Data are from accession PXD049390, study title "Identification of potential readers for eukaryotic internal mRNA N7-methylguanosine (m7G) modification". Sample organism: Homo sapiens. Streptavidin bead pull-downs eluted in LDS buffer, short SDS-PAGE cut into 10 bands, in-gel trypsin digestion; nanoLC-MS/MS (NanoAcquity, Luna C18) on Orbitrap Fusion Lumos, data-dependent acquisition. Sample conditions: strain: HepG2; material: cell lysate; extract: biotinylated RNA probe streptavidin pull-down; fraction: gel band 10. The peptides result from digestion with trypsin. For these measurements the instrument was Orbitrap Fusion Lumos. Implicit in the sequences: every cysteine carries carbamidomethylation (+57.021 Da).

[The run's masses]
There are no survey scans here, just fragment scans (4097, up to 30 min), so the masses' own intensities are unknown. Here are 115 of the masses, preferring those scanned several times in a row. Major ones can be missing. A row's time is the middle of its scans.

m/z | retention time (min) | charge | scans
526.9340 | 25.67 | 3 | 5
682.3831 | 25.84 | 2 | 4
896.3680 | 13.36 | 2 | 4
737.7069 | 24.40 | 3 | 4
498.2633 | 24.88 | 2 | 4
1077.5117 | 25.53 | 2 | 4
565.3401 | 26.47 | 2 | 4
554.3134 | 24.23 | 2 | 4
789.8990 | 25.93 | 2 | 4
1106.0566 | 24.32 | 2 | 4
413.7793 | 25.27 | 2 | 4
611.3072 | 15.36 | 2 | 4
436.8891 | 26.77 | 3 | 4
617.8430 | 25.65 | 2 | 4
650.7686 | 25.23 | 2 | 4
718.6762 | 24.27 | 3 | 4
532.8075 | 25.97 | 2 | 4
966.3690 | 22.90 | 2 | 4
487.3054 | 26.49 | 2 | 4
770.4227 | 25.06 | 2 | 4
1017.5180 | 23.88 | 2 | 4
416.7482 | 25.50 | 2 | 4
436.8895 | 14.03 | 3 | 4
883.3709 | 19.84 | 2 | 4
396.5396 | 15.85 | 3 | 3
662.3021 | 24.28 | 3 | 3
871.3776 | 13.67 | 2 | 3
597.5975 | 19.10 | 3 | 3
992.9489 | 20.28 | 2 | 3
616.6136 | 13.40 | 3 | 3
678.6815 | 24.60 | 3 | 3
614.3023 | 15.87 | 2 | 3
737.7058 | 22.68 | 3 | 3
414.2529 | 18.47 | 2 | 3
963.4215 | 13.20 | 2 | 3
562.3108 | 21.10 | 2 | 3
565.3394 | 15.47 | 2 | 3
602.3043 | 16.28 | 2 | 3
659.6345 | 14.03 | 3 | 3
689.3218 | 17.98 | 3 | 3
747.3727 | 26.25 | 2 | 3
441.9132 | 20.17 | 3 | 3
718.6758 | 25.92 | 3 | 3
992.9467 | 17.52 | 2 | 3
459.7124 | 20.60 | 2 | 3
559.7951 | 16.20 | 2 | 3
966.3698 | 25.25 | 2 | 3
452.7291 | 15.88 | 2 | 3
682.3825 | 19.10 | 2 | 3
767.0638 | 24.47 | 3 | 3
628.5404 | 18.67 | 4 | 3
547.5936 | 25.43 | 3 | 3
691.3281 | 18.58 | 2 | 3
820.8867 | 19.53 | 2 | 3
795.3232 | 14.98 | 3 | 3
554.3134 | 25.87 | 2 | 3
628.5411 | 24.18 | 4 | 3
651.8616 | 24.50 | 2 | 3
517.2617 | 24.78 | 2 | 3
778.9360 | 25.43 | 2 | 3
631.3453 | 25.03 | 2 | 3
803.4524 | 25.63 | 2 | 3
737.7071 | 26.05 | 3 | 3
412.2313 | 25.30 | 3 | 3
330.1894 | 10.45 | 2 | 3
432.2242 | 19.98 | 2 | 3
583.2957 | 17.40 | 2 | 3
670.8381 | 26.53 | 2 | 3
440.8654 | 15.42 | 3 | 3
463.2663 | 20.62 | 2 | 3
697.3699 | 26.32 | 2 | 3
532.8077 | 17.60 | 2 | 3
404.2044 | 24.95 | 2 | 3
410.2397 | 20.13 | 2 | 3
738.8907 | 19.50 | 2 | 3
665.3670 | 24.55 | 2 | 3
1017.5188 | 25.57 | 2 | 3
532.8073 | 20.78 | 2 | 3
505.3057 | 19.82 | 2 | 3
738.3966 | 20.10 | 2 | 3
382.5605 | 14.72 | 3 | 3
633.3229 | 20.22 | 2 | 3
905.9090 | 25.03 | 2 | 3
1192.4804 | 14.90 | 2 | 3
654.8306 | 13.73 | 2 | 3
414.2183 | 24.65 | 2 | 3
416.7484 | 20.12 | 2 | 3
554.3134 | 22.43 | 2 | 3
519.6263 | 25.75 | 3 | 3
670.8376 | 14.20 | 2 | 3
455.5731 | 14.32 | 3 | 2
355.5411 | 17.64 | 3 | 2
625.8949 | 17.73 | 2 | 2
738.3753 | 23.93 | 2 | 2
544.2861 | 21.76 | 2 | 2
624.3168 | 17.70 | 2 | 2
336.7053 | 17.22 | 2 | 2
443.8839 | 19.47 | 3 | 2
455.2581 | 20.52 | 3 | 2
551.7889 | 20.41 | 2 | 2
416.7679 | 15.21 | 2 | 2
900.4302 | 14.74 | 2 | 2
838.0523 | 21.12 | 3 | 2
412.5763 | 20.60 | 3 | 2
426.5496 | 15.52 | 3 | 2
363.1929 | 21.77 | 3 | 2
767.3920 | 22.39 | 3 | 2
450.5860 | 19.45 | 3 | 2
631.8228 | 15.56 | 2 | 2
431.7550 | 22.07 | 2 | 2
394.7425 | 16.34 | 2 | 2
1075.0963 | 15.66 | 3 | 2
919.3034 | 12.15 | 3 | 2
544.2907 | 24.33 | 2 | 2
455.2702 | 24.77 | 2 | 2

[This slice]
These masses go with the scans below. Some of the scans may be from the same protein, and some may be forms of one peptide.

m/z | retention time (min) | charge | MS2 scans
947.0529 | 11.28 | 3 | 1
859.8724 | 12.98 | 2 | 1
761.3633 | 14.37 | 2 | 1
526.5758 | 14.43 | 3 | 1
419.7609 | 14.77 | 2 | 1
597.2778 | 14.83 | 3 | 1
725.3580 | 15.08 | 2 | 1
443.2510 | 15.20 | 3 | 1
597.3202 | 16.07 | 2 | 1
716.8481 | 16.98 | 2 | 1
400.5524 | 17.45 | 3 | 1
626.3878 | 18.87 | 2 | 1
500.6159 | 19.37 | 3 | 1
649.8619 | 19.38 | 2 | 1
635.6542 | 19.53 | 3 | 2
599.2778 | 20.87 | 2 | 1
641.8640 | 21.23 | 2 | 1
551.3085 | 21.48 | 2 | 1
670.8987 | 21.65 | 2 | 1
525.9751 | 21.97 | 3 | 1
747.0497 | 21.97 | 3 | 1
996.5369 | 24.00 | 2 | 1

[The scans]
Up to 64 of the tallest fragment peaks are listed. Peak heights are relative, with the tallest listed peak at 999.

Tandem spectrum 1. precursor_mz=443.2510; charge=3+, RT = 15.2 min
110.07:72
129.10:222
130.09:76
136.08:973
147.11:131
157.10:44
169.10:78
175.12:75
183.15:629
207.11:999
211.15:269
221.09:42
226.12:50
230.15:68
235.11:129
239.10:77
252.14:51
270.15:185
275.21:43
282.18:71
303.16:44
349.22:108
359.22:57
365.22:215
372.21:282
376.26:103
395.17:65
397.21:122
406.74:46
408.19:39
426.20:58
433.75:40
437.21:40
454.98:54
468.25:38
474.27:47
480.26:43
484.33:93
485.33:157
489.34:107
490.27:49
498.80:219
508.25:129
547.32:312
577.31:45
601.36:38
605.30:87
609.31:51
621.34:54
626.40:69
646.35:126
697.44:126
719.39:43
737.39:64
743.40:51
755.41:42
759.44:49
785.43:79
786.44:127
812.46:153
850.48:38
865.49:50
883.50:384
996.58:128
Best match: AYPLADAHLTKK
Probability correct: 99%
Identified fragments: 110.07 is imm(H) | 129.10 is y1-H2O | 130.09 is y1-NH3 | 136.08 is imm(Y) | 147.11 is y1 | 183.15 is int. PL-CO | 207.11 is a2 | 211.15 is int. PL | 230.15 is int. TK | 235.11 is b2 | 275.21 is y2 | 282.18 is int. PLA | 349.22 is y6++ | 365.22 is y10+++ | 376.26 is y3 | 395.17 is int. ADAH | 397.21 is int. PLAD | 406.74 is y7++ | 437.21 is int. DAHL | 468.25 is int. PLADA | 489.34 is y4 | 498.80 is y9++ | 547.32 is y10++ | 605.30 is int. PLADAH | 626.40 is y5 | 697.44 is y6 | 812.46 is y7 | 865.49 is y8-H2O | 883.50 is y8 | 996.58 is y9

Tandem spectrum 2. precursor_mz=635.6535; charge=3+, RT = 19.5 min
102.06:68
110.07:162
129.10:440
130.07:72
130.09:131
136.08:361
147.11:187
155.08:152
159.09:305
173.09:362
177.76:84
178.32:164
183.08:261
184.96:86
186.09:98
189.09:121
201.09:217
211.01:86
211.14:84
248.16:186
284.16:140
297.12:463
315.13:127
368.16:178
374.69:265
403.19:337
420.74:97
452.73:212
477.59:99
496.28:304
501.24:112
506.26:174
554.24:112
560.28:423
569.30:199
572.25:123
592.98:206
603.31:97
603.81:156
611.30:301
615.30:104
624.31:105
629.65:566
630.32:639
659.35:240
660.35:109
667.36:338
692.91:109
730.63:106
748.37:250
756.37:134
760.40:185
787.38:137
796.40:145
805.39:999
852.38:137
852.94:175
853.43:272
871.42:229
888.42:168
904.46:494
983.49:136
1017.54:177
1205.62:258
Best match: EANAWKSTLVGHDTFTK
Probability correct: 99%
Identified fragments: 102.06 is a1 | 110.07 is imm(H) | 129.10 is y1-H2O | 130.09 is y1-NH3 | 147.11 is y1 | 159.09 is imm(W) | 173.09 is a2 | 183.08 is b2-H2O | 186.09 is int. AN | 189.09 is int. ST | 201.09 is b2 | 248.16 is y2 | 297.12 is b3-H2O | 315.13 is b3 | 368.16 is b4-H2O | 374.69 is y6++ | 403.19 is y7++ | 452.73 is y8++ | 496.28 is y4 | 554.24 is b5-H2O | 572.25 is b5 | 603.31 is y11++ | 611.30 is y5 | 629.65 is precursor-H2O+++ | 667.36 is y12++ | 748.37 is y6 | 760.40 is y13++ | 787.38 is b7 | 805.39 is y7 | 852.94 is y15++ | 871.42 is b16-NH3++ | 888.42 is b8 | 904.46 is y8 | 983.49 is b9-H2O | 1017.54 is y9 | 1205.62 is y11

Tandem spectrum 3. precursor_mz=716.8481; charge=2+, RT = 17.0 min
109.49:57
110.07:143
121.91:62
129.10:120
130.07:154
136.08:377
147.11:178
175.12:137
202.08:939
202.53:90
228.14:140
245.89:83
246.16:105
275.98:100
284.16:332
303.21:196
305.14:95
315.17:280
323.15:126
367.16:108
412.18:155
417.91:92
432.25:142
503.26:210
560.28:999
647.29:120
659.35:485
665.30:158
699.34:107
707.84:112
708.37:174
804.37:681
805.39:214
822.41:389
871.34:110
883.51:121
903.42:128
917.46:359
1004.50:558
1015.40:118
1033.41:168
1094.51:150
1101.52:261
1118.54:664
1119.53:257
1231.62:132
Best match: SNLNSLDEQEGVK
Probability correct: 99%
Identified fragments: 129.10 is y1-H2O | 147.11 is y1 | 202.08 is b2 | 228.14 is int. NL | 303.21 is y3 | 315.17 is b3 | 412.18 is b4-NH3 | 432.25 is y4 | 707.84 is precursor-H2O++ | 804.37 is y7 | 917.46 is y8 | 1004.50 is y9 | 1101.52 is y10-NH3 | 1118.54 is y10 | 1231.62 is y11

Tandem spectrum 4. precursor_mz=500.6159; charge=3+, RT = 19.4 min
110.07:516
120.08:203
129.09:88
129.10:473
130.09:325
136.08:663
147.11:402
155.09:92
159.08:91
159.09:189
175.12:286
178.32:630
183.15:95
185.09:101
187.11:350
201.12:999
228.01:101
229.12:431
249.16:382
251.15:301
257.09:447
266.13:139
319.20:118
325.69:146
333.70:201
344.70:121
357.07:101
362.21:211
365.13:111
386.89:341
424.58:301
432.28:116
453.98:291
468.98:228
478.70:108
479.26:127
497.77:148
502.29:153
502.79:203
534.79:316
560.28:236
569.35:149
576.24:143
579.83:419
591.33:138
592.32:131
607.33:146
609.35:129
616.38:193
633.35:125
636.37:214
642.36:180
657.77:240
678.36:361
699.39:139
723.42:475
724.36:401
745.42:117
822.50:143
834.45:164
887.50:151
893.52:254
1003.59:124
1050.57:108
Best match: DLLHQAVGPHLTAK
Probability correct: 99%
Identified fragments: 110.07 is imm(H) | 129.10 is y1-H2O | 130.09 is y1-NH3 | 147.11 is y1 | 201.12 is a2 | 229.12 is b2 | 251.15 is int. LH | 266.13 is int. HQ | 319.20 is y3 | 333.70 is y6++ | 362.21 is y7++ | 386.89 is y11+++ | 424.58 is y12+++ | 432.28 is y4 | 479.26 is b4 | 502.29 is y10-H2O++ | 502.79 is y10-NH3++ | 534.79 is b10++ | 569.35 is y5 | 579.83 is y11++ | 591.33 is b11++ | 607.33 is b5 | 633.35 is b12-NH3++ | 636.37 is y12++ | 678.36 is b6 | 723.42 is y7 | 834.45 is b8 | 893.52 is y9 | 1050.57 is b10-H2O

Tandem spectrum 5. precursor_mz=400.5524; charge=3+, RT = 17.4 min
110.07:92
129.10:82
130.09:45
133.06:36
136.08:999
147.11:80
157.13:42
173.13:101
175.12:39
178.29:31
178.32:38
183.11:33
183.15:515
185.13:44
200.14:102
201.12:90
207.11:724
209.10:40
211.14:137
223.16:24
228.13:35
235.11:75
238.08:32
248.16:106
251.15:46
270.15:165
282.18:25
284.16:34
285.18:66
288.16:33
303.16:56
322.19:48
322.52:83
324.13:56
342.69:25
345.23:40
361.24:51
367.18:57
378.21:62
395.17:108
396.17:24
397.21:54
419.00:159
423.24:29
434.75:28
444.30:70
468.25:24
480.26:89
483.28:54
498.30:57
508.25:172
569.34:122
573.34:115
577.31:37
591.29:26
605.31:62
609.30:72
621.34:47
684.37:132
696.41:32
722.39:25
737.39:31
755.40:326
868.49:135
Compared with scan 1, this peptide measures about 128.10 Da lighter. Recurring here: that scan's b2 and y1. Moved by the same mass, divided by the ion's charge: that scan's y3 to 248.16 (y2 here), y4 to 361.24 (y3 here), y5 to 498.30 (y4 here), y6 to 569.34 (y5 here), y6++ to 285.18 (y5++ here).
Best match: AYPLADAHLTK
Probability correct: 99%
Identified fragments: 110.07 is imm(H) | 129.10 is y1-H2O | 130.09 is y1-NH3 | 136.08 is imm(Y) | 147.11 is y1 | 157.13 is int. LA-CO | 183.15 is int. PL-CO | 185.13 is int. LA | 207.11 is a2 | 209.10 is int. AH | 211.14 is int. PL | 223.16 is int. HL-CO | 235.11 is b2 | 248.16 is y2 | 251.15 is int. HL | 282.18 is int. PLA | 285.18 is y5++ | 322.19 is int. AHL | 322.52 is y9+++ | 324.13 is int. DAH | 342.69 is y6++ | 361.24 is y3 | 378.21 is y7++ | 395.17 is int. ADAH | 397.21 is int. PLAD | 423.24 is int. AHLT | 434.75 is y8++ | 468.25 is int. PLADA | 483.28 is y9++ | 498.30 is y4 | 569.34 is y5 | 605.31 is int. PLADAH | 684.37 is y6 | 737.39 is y7-H2O | 755.40 is y7 | 868.49 is y8

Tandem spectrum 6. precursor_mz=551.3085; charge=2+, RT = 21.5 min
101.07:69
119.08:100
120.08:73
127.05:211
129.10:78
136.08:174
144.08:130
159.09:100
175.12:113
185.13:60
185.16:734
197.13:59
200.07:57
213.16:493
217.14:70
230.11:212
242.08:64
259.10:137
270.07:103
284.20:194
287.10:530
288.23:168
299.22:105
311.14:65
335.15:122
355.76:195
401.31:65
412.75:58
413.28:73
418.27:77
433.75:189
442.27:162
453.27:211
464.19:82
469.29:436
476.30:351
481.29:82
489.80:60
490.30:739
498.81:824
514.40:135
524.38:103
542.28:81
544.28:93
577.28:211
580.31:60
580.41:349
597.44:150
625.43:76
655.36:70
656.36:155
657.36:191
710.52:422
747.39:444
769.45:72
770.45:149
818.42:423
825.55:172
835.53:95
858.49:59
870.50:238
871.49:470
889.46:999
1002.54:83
Best match: VLAAGLLECR
Probability correct: 99%
Identified fragments: 175.12 is y1 | 185.16 is a2 | 213.16 is b2 | 284.20 is b3 | 335.15 is y2 | 464.19 is y3 | 577.28 is y4 | 747.39 is y6 | 818.42 is y7 | 889.46 is y8 | 1002.54 is y9

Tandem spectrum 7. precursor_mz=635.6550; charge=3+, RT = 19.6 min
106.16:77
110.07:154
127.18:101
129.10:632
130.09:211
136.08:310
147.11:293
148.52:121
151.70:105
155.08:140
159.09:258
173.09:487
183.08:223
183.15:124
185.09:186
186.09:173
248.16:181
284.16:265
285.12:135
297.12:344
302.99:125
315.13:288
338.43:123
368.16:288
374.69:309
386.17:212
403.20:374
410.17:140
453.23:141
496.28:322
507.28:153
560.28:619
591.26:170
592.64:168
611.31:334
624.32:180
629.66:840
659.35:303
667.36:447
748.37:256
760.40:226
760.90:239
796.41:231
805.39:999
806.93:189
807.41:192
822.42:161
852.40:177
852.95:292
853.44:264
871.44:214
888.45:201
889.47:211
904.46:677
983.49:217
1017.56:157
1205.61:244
Same precursor as scan 2 and at about the same time. Recurring here: that scan's y7, y7++, y8, y9, y11, y12++, y13++ and y15++.
Best match: EANAWKSTLVGHDTFTK
Probability correct: 99%
Identified fragments: 110.07 is imm(H) | 129.10 is y1-H2O | 130.09 is y1-NH3 | 147.11 is y1 | 159.09 is imm(W) | 173.09 is a2 | 183.08 is b2-H2O | 186.09 is int. AN | 248.16 is y2 | 297.12 is b3-H2O | 315.13 is b3 | 368.16 is b4-H2O | 374.69 is y6++ | 386.17 is b4 | 403.20 is y7++ | 496.28 is y4 | 592.64 is y16+++ | 611.31 is y5 | 629.66 is precursor-H2O+++ | 667.36 is y12++ | 748.37 is y6 | 760.40 is y13++ | 760.90 is y13++ 13C | 805.39 is y7 | 852.95 is y15++ | 904.46 is y8 | 983.49 is b9-H2O | 1017.56 is y9 | 1205.61 is y11

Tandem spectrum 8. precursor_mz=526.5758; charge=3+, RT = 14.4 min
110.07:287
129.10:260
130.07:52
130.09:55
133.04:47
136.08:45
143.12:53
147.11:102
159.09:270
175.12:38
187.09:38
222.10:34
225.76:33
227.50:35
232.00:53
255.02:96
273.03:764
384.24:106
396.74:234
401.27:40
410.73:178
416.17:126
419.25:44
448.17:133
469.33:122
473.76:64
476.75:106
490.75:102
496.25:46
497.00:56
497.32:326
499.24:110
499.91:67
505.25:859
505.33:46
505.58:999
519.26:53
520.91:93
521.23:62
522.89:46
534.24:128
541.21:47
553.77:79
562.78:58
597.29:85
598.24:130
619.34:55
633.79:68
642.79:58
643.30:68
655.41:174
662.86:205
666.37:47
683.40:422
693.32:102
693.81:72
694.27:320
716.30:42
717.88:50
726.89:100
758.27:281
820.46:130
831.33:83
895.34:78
Best match: RAVGIWHCGSCM[Oxidation]K
Probability correct: 99%
Identified fragments: 110.07 is imm(H) | 129.10 is y1-H2O | 130.09 is y1-NH3 | 133.04 is imm(C(cam)) | 147.11 is y1 | 159.09 is imm(W) | 384.24 is b4 | 410.73 is b7++ | 416.17 is y7-CH4SO++ | 448.17 is y7++ | 490.75 is b8++ | 497.32 is b5 | 505.25 is precursor-CH4SO+++ | 505.58 is precursor-CH4SO+++ 13C | 519.26 is b9++ | 520.91 is precursor-NH3+++ | 534.24 is y5-CH4SO | 541.21 is y4 | 553.77 is b10-H2O++ | 562.78 is b10++ | 598.24 is y5 | 633.79 is b11-H2O++ | 642.79 is b11++ | 655.41 is a6 | 666.37 is b6-NH3 | 683.40 is b6 | 694.27 is y6-CH4SO | 716.30 is b12++ | 758.27 is y6 | 820.46 is b7 | 895.34 is y7

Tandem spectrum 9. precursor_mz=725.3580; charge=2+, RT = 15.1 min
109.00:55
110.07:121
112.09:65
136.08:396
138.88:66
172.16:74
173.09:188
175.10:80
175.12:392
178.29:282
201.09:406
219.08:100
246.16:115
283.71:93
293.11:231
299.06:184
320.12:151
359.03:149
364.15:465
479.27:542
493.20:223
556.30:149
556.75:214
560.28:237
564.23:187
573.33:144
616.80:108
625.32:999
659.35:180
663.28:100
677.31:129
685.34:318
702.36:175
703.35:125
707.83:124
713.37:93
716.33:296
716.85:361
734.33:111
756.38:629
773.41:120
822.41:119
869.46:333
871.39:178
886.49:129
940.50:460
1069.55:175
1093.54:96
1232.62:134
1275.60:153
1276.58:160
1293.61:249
Best match: AEYEALAEQNRR
Probability correct: 99%
Identified fragments: 112.09 is imm(R-NH3) | 136.08 is imm(Y) | 173.09 is a2 | 175.12 is y1 | 201.09 is b2 | 293.11 is int. EY | 364.15 is b3 | 479.27 is y8++ | 493.20 is b4 | 556.30 is y4-NH3 | 564.23 is b5 | 573.33 is y4 | 616.80 is y10-NH3++ | 625.32 is y10++ | 677.31 is b6 | 685.34 is y5-NH3 | 702.36 is y5 | 716.85 is precursor-NH3++ | 756.38 is y6-NH3 | 773.41 is y6 | 869.46 is y7-NH3 | 886.49 is y7 | 940.50 is y8-NH3 | 1069.55 is y9-NH3 | 1232.62 is y10-NH3 | 1275.60 is b11

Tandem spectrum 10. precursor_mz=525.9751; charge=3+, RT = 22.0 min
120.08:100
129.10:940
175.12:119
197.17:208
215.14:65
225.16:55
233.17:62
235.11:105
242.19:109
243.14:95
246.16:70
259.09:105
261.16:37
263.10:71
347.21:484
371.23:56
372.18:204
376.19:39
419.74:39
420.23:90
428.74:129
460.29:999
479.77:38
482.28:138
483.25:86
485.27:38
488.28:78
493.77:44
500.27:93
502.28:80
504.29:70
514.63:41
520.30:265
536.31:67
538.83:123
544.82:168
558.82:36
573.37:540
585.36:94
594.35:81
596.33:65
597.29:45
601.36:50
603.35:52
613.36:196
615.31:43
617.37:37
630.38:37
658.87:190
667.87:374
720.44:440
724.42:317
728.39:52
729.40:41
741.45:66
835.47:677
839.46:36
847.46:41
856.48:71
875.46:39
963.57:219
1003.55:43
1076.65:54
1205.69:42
Best match: KIEEIKDFLLTAR
Probability correct: 99%
Identified fragments: 120.08 is imm(F) | 175.12 is y1 | 215.14 is int. LT | 225.16 is b2-NH3 | 233.17 is int. FL-CO | 235.11 is int. DF-CO | 242.19 is b2 | 243.14 is int. IE | 246.16 is y2 | 259.09 is int. EE | 261.16 is int. FL | 263.10 is int. DF | 347.21 is y3 | 371.23 is b3 | 372.18 is int. IEE | 376.19 is int. DFL | 419.74 is b7-H2O++ | 420.23 is b7-NH3++ | 428.74 is b7++ | 460.29 is y4 | 482.28 is y8++ | 483.25 is b4-NH3 | 493.77 is b8-NH3++ | 500.27 is b4 | 502.28 is b8++ | 504.29 is int. IKDF | 520.30 is precursor-NH3+++ | 538.83 is y9++ | 558.82 is b9++ | 573.37 is y5 | 585.36 is a5 | 594.35 is y10-H2O++ | 596.33 is b5-NH3 | 603.35 is y10++ | 613.36 is b5 | 658.87 is y11-H2O++ | 667.87 is y11++ | 720.44 is y6 | 724.42 is y12++ | 741.45 is b6 | 835.47 is y7 | 856.48 is b7 | 963.57 is y8 | 1003.55 is b8 | 1076.65 is y9 | 1205.69 is y10

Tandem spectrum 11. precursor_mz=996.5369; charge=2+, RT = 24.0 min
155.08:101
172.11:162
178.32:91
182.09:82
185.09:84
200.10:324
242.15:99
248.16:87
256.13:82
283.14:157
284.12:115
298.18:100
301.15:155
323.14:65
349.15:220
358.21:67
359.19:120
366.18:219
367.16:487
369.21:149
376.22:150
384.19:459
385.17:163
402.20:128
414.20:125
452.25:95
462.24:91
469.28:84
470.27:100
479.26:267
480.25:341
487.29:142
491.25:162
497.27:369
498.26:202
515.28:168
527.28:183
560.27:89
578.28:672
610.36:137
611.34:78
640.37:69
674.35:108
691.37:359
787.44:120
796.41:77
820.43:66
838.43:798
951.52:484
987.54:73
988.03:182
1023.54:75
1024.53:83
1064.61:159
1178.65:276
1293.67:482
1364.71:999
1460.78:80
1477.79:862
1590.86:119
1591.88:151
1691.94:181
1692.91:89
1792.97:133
Best match: QATTIIADNIIFLSDQTK
Probability correct: 99%
Identified fragments: 172.11 is a2 | 182.09 is b2-H2O | 200.10 is b2 | 248.16 is y2 | 283.14 is b3-H2O | 284.12 is b3-NH3 | 301.15 is b3 | 358.21 is y3-H2O | 359.19 is y3-NH3 | 376.22 is y3 | 384.19 is b4-H2O | 385.17 is b4-NH3 | 402.20 is b4 | 414.20 is int. IADN | 487.29 is a5 | 491.25 is y4 | 497.27 is b5-H2O | 498.26 is b5-NH3 | 515.28 is b5 | 560.27 is y5-H2O | 578.28 is y5 | 610.36 is b6-H2O | 611.34 is b6-NH3 | 674.35 is y12-NH3++ | 691.37 is y6 | 787.44 is y14-NH3++ | 796.41 is b8-H2O | 820.43 is y7-H2O | 838.43 is y7 | 951.52 is y8 | 987.54 is precursor-H2O++ | 988.03 is precursor-NH3++ | 1023.54 is b10-H2O | 1024.53 is b10-NH3 | 1064.61 is y9 | 1178.65 is y10 | 1293.67 is y11 | 1364.71 is y12 | 1460.78 is y13-NH3 | 1477.79 is y13 | 1590.86 is y14 | 1691.94 is y15 | 1792.97 is y16

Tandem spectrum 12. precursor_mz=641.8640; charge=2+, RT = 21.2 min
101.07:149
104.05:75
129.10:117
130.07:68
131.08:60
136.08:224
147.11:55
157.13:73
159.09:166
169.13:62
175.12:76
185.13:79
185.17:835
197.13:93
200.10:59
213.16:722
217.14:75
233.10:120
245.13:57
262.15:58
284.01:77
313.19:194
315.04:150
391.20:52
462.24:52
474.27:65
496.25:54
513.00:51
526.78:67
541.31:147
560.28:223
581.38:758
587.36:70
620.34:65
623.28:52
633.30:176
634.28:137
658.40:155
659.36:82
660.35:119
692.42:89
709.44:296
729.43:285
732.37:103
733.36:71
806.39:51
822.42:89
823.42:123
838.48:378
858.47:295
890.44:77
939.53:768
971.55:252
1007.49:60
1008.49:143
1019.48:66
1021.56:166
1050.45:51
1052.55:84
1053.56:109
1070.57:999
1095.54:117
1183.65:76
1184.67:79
Best match: VLMTQ[Deamidated]QPRPVL
Probability correct: 98%
Identified fragments: 101.07 is imm(Q) | 104.05 is imm(M) | 169.13 is int. PV-CO | 185.17 is a2 | 197.13 is int. PV | 213.16 is b2 | 217.14 is int. LM-CO | 233.10 is int. MT | 245.13 is int. LM | 526.78 is b9++ | 581.38 is y5 | 692.42 is y6-NH3 | 709.44 is y6 | 838.48 is y7 | 939.53 is y8 | 1052.55 is b9 | 1053.56 is b9 13C | 1070.57 is y9 | 1183.65 is y10

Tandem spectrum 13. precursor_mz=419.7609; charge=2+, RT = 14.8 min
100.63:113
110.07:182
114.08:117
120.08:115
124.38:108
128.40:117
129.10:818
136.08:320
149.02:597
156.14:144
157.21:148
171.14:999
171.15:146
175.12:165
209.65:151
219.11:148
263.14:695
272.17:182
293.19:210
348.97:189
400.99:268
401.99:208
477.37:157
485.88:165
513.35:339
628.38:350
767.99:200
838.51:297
Best match: not identified

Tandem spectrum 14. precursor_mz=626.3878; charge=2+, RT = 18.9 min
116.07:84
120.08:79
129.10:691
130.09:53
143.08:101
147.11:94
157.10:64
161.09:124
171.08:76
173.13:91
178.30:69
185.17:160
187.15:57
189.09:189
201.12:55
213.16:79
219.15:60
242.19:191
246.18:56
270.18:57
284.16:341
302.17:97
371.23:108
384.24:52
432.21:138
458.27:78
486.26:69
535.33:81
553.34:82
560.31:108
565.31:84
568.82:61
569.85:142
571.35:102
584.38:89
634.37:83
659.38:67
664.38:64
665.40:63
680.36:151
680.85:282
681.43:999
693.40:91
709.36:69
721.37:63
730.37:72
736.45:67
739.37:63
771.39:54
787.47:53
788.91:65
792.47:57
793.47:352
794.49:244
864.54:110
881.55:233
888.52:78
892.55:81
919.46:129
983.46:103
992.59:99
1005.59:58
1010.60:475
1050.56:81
Best match: LKQ[Deamidated]SLPPGLAVK
Probability correct: 99%
Identified fragments: 129.10 is y1-H2O | 130.09 is y1-NH3 | 147.11 is y1 | 242.19 is b2 | 246.18 is y2 | 371.23 is b3 | 458.27 is b4 | 535.33 is int. PPGLAV | 553.34 is b11++ | 569.85 is y11++ | 571.35 is b5 | 584.38 is y6 | 681.43 is y7 | 881.55 is y9 | 992.59 is y10-H2O | 1010.60 is y10

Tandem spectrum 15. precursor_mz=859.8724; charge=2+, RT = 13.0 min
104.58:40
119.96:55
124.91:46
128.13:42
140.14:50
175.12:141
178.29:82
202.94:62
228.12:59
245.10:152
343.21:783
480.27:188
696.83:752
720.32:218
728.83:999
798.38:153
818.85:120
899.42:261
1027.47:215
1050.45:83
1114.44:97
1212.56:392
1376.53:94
Best match: FDPM[Oxidation]GQQTCSAHPAR
Probability correct: 99%
Identified fragments: 175.12 is y1 | 245.10 is b2-H2O | 343.21 is y3 | 480.27 is y4 | 696.83 is y13-CH4SO++ | 720.32 is y13-NH3++ | 728.83 is y13++ | 798.38 is y7 | 899.42 is y8 | 1027.47 is y9 | 1212.56 is y11

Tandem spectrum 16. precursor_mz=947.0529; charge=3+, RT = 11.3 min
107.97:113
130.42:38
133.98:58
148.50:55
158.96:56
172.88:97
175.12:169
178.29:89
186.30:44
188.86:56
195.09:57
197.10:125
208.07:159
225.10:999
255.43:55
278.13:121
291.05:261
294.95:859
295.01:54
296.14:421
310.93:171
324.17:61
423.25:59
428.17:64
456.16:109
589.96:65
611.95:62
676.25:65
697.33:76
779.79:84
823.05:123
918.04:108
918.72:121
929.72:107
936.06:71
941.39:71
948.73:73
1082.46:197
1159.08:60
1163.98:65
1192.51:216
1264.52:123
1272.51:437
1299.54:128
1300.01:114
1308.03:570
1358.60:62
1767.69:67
Best match: SHACGYSNSSGCGRPQNASSSCQSHR
Probability correct: 90%
Identified fragments: 175.12 is y1 | 197.10 is a2 | 225.10 is b2 | 278.13 is b3-H2O | 296.14 is b3 | 428.17 is a4 | 456.16 is b4 | 676.25 is b6 | 918.04 is y25+++ | 941.39 is precursor-NH3+++ | 1082.46 is y20++ | 1163.98 is y21++ | 1192.51 is y22++ | 1272.51 is y23++ | 1299.54 is y24-NH3++ | 1308.03 is y24++ | 1358.60 is y12

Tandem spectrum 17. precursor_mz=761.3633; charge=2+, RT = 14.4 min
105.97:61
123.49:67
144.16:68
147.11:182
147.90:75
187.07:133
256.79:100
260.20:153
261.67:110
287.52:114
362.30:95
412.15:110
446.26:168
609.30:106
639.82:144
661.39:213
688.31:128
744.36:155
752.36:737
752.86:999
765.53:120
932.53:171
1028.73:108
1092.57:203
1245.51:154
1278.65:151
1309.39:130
Best match: QDGECGTLSKGELK
Probability correct: 99%
Identified fragments: 147.11 is y1 | 187.07 is int. GE | 260.20 is y2 | 412.15 is b4-H2O | 446.26 is y4 | 639.82 is y12++ | 661.39 is y6 | 688.31 is b13++ | 752.36 is precursor-H2O++ | 752.86 is precursor-NH3++ | 932.53 is y9 | 1092.57 is y10 | 1245.51 is b12-NH3 | 1278.65 is y12

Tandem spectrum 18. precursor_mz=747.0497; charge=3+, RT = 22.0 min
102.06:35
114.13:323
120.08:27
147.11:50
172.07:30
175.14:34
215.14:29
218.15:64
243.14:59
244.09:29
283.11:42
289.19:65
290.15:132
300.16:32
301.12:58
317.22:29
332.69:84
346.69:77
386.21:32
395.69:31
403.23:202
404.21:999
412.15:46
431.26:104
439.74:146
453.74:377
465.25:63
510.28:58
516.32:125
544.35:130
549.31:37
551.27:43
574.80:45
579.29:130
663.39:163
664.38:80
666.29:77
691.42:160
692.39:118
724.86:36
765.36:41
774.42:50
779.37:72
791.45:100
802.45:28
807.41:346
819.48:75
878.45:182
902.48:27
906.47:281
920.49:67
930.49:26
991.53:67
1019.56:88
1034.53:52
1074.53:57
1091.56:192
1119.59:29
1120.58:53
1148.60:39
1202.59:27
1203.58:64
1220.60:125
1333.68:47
Best match: KIICM[Oxidation]GAKENGLPLEYQEK picked at isotope +2
Probability correct: 30%
Identified fragments: 102.06 is imm(E) | 147.11 is y1 | 386.21 is y3-H2O | 453.74 is y7++ | 510.28 is y8++ | 906.47 is y7 | 1019.56 is y8

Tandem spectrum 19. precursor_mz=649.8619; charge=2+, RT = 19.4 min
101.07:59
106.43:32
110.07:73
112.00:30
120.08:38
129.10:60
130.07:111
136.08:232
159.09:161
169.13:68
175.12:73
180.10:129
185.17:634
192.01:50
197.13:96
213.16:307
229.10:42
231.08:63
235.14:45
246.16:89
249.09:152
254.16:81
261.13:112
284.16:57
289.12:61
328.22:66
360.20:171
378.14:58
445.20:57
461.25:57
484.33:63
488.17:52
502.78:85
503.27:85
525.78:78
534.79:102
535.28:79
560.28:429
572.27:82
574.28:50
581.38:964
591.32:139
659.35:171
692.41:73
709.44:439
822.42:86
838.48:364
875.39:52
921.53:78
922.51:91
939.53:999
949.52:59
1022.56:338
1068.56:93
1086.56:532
Against scan 12, this peptide measures about 16.00 Da heavier. Recurring here: scan 12's b2, y5, y6, y7 and y8. Shifted by that mass, divided by the ion's charge: scan 12's b9 to 1068.56, b9++ to 534.79, y9 to 1086.56.
Best match: VLM[Oxidation]TQ[Deamidated]QPRPVL
Probability correct: 99%
Identified fragments: 101.07 is imm(Q) | 169.13 is int. PV-CO | 185.17 is a2 | 197.13 is int. PV | 213.16 is b2 | 231.08 is int. M[Oxidation]T-H2O | 249.09 is int. M[Oxidation]T | 254.16 is int. PR | 261.13 is int. LM[Oxidation] | 328.22 is y3 | 360.20 is b3 | 484.33 is y4 | 525.78 is b9-H2O++ | 534.79 is b9++ | 572.27 is b5-H2O | 581.38 is y5 | 591.32 is y10-H2O++ | 692.41 is y6-NH3 | 709.44 is y6 | 838.48 is y7 | 921.53 is y8-H2O | 939.53 is y8 | 1022.56 is y9-CH4SO | 1068.56 is b9 | 1086.56 is y9

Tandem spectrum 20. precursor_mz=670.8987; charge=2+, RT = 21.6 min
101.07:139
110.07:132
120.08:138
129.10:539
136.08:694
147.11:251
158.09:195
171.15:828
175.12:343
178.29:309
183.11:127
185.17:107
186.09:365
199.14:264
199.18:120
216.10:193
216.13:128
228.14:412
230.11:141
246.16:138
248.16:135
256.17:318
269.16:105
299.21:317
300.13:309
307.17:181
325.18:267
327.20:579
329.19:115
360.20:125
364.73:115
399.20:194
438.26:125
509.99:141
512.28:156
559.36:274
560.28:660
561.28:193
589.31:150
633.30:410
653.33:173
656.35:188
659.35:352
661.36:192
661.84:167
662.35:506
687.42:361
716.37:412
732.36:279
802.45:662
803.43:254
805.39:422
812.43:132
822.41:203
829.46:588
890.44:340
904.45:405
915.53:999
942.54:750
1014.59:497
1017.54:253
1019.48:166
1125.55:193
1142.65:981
Best match: VVGAVIDQGLITR
Probability correct: 99%
Identified fragments: 101.07 is imm(Q) | 158.09 is y1-NH3 | 171.15 is a2 | 175.12 is y1 | 199.14 is b2 | 228.14 is int. VGA | 256.17 is b3 | 299.21 is a4 | 327.20 is b4 | 559.36 is y5 | 687.42 is y6 | 802.45 is y7 | 915.53 is y8 | 1014.59 is y9 | 1142.65 is y11

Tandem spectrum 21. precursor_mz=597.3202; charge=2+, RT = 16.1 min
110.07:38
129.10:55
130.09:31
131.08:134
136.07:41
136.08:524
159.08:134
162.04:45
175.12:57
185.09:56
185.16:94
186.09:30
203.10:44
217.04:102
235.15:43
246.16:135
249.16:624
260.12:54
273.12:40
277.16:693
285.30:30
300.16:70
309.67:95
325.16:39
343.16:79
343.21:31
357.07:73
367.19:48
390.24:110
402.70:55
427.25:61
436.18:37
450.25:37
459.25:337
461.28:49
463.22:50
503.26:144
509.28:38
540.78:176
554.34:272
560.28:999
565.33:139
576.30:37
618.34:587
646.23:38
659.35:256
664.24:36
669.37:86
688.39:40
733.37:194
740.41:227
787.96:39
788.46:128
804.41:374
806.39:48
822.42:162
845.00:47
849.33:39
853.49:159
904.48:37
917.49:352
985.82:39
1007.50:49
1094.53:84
Best match: LYLADPM[Oxidation]KAR
Probability correct: 99%
Identified fragments: 136.08 is imm(Y) | 175.12 is y1 | 246.16 is y2 | 249.16 is a2 | 277.16 is b2 | 300.16 is int. LAD | 309.67 is y5++ | 367.19 is y6++ | 390.24 is b3 | 402.70 is y7++ | 427.25 is y8-CH4SO++ | 459.25 is y8++ | 461.28 is b4 | 463.22 is int. YLAD | 540.78 is y9++ | 554.34 is y5-CH4SO | 565.33 is precursor-CH4SO++ | 576.30 is b5 | 618.34 is y5 | 669.37 is y6-CH4SO | 733.37 is y6 | 740.41 is y7-CH4SO | 804.41 is y7 | 853.49 is y8-CH4SO | 917.49 is y8

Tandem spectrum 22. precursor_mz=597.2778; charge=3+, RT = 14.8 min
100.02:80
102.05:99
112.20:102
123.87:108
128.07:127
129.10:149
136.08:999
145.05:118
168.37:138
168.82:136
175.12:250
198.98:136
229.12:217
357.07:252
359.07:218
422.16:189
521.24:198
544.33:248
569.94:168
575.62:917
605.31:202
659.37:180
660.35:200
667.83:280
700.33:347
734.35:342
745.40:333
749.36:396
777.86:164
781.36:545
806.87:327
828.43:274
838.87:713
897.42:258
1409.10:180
Best match: IDYGEYM[Oxidation]DKN[Deamidated]NVRR
Probability correct: 75%
Alternative assignments: IDYGEYM[Oxidation]DKNN[Deamidated]VRR 5%
Identified fragments for the leading candidate: 102.05 is imm(E) | 136.08 is imm(Y) | 175.12 is y1 | 229.12 is b2 | 544.33 is y4 | 659.37 is y5 | 749.36 is y12-CH4SO++ | 781.36 is y12++ | 838.87 is y13++

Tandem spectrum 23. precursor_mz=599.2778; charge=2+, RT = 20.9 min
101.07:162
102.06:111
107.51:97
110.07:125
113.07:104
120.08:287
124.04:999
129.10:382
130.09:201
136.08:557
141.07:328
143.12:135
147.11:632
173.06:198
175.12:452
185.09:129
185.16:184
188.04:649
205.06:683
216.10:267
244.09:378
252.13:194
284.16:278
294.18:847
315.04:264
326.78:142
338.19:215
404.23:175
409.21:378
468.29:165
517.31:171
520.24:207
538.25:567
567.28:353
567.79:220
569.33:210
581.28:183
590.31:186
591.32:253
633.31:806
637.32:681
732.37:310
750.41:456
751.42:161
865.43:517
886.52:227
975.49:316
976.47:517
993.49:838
Best match: GM[Oxidation]QDLVEDFK
Probability correct: 99%
Identified fragments: 101.07 is imm(Q) | 102.06 is imm(E) | 120.08 is imm(F) | 129.10 is y1-H2O | 130.09 is y1-NH3 | 141.07 is b2-CH4SO | 147.11 is y1 | 205.06 is b2 | 216.10 is int. QD-CO | 244.09 is int. QD | 294.18 is y2 | 409.21 is y3 | 520.24 is y4-H2O | 538.25 is y4 | 567.28 is precursor-CH4SO++ | 637.32 is y5 | 750.41 is y6 | 865.43 is y7 | 976.47 is y8-NH3 | 993.49 is y8

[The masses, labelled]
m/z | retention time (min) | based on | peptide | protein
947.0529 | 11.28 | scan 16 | SHACGYSNSSGCGRPQNASSSCQSHR | FLG2, a contaminant
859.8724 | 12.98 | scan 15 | FDPM[Oxidation]GQQTCSAHPAR | NOP10
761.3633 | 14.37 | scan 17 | QDGECGTLSKGELK | FLG2, a contaminant
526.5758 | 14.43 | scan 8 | RAVGIWHCGSCM[Oxidation]K | RPL37A
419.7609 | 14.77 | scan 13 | not assigned | -
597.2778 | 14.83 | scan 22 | IDYGEYM[Oxidation]DKN[Deamidated]NVRR (uncertain) | SSBP1, if the peptide is right
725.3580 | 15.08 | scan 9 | AEYEALAEQNRR | KRT27 (or a close relative), a contaminant
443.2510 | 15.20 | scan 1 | AYPLADAHLTKK | SNU13
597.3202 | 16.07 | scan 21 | LYLADPM[Oxidation]KAR | SRP9
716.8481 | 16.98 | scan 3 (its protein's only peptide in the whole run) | SNLNSLDEQEGVK | GGCT (rests on one peptide)
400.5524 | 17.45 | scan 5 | AYPLADAHLTK | SNU13
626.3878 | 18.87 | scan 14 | LKQ[Deamidated]SLPPGLAVK | RPL38
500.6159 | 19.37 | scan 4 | DLLHQAVGPHLTAK | TNFAIP8L1
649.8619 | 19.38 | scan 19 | VLM[Oxidation]TQ[Deamidated]QPRPVL | NOP10
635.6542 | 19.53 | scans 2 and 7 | EANAWKSTLVGHDTFTK | Streptavidin (P22629) of Streptomyces avidinii, a contaminant
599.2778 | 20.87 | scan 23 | GM[Oxidation]QDLVEDFK | KRT6A (or a close relative), a contaminant
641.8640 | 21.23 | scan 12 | VLMTQ[Deamidated]QPRPVL | NOP10
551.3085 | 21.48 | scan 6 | VLAAGLLECR | TNFAIP8L1
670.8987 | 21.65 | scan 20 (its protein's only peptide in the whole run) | VVGAVIDQGLITR | C11orf98 (rests on one peptide)
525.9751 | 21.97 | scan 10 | KIEEIKDFLLTAR | RPL38
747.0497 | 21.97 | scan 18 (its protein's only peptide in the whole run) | KIICM[Oxidation]GAKENGLPLEYQEK picked at isotope +2 (only a guess) | GGCT, if the peptide is right (rests on one peptide)
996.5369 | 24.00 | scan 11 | QATTIIADNIIFLSDQTK | SSBP1

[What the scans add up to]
- Scans 1 and 5: 2 peptides of NHP2-like protein 1 (SNU13, P55769). These scans cover residues 10-21 of its 128 residues.
- Scans 4 and 6: 2 peptides of Tumor necrosis factor alpha-induced protein 8-like protein 1 (TNFAIP8L1, Q8WVP5). These scans cover residues 115-138 of its 186 residues.
- Scans 10 and 14: 2 peptides of Large ribosomal subunit protein eL38 (RPL38, P63173). These scans cover residues 4-16 and 56-67 of its 70 residues.
- Scans 12, 15 and 19: 2 peptides of H/ACA ribonucleoprotein complex subunit 3 (NOP10, Q9NPE3). These scans cover residues 20-34 and 54-64 of its 64 residues.
- Scans 16 and 17: 2 peptides of Filaggrin-2 (FLG2, Q5D862), a common contaminant. These scans cover residues 21-34 and 277-302 of its 2391 residues.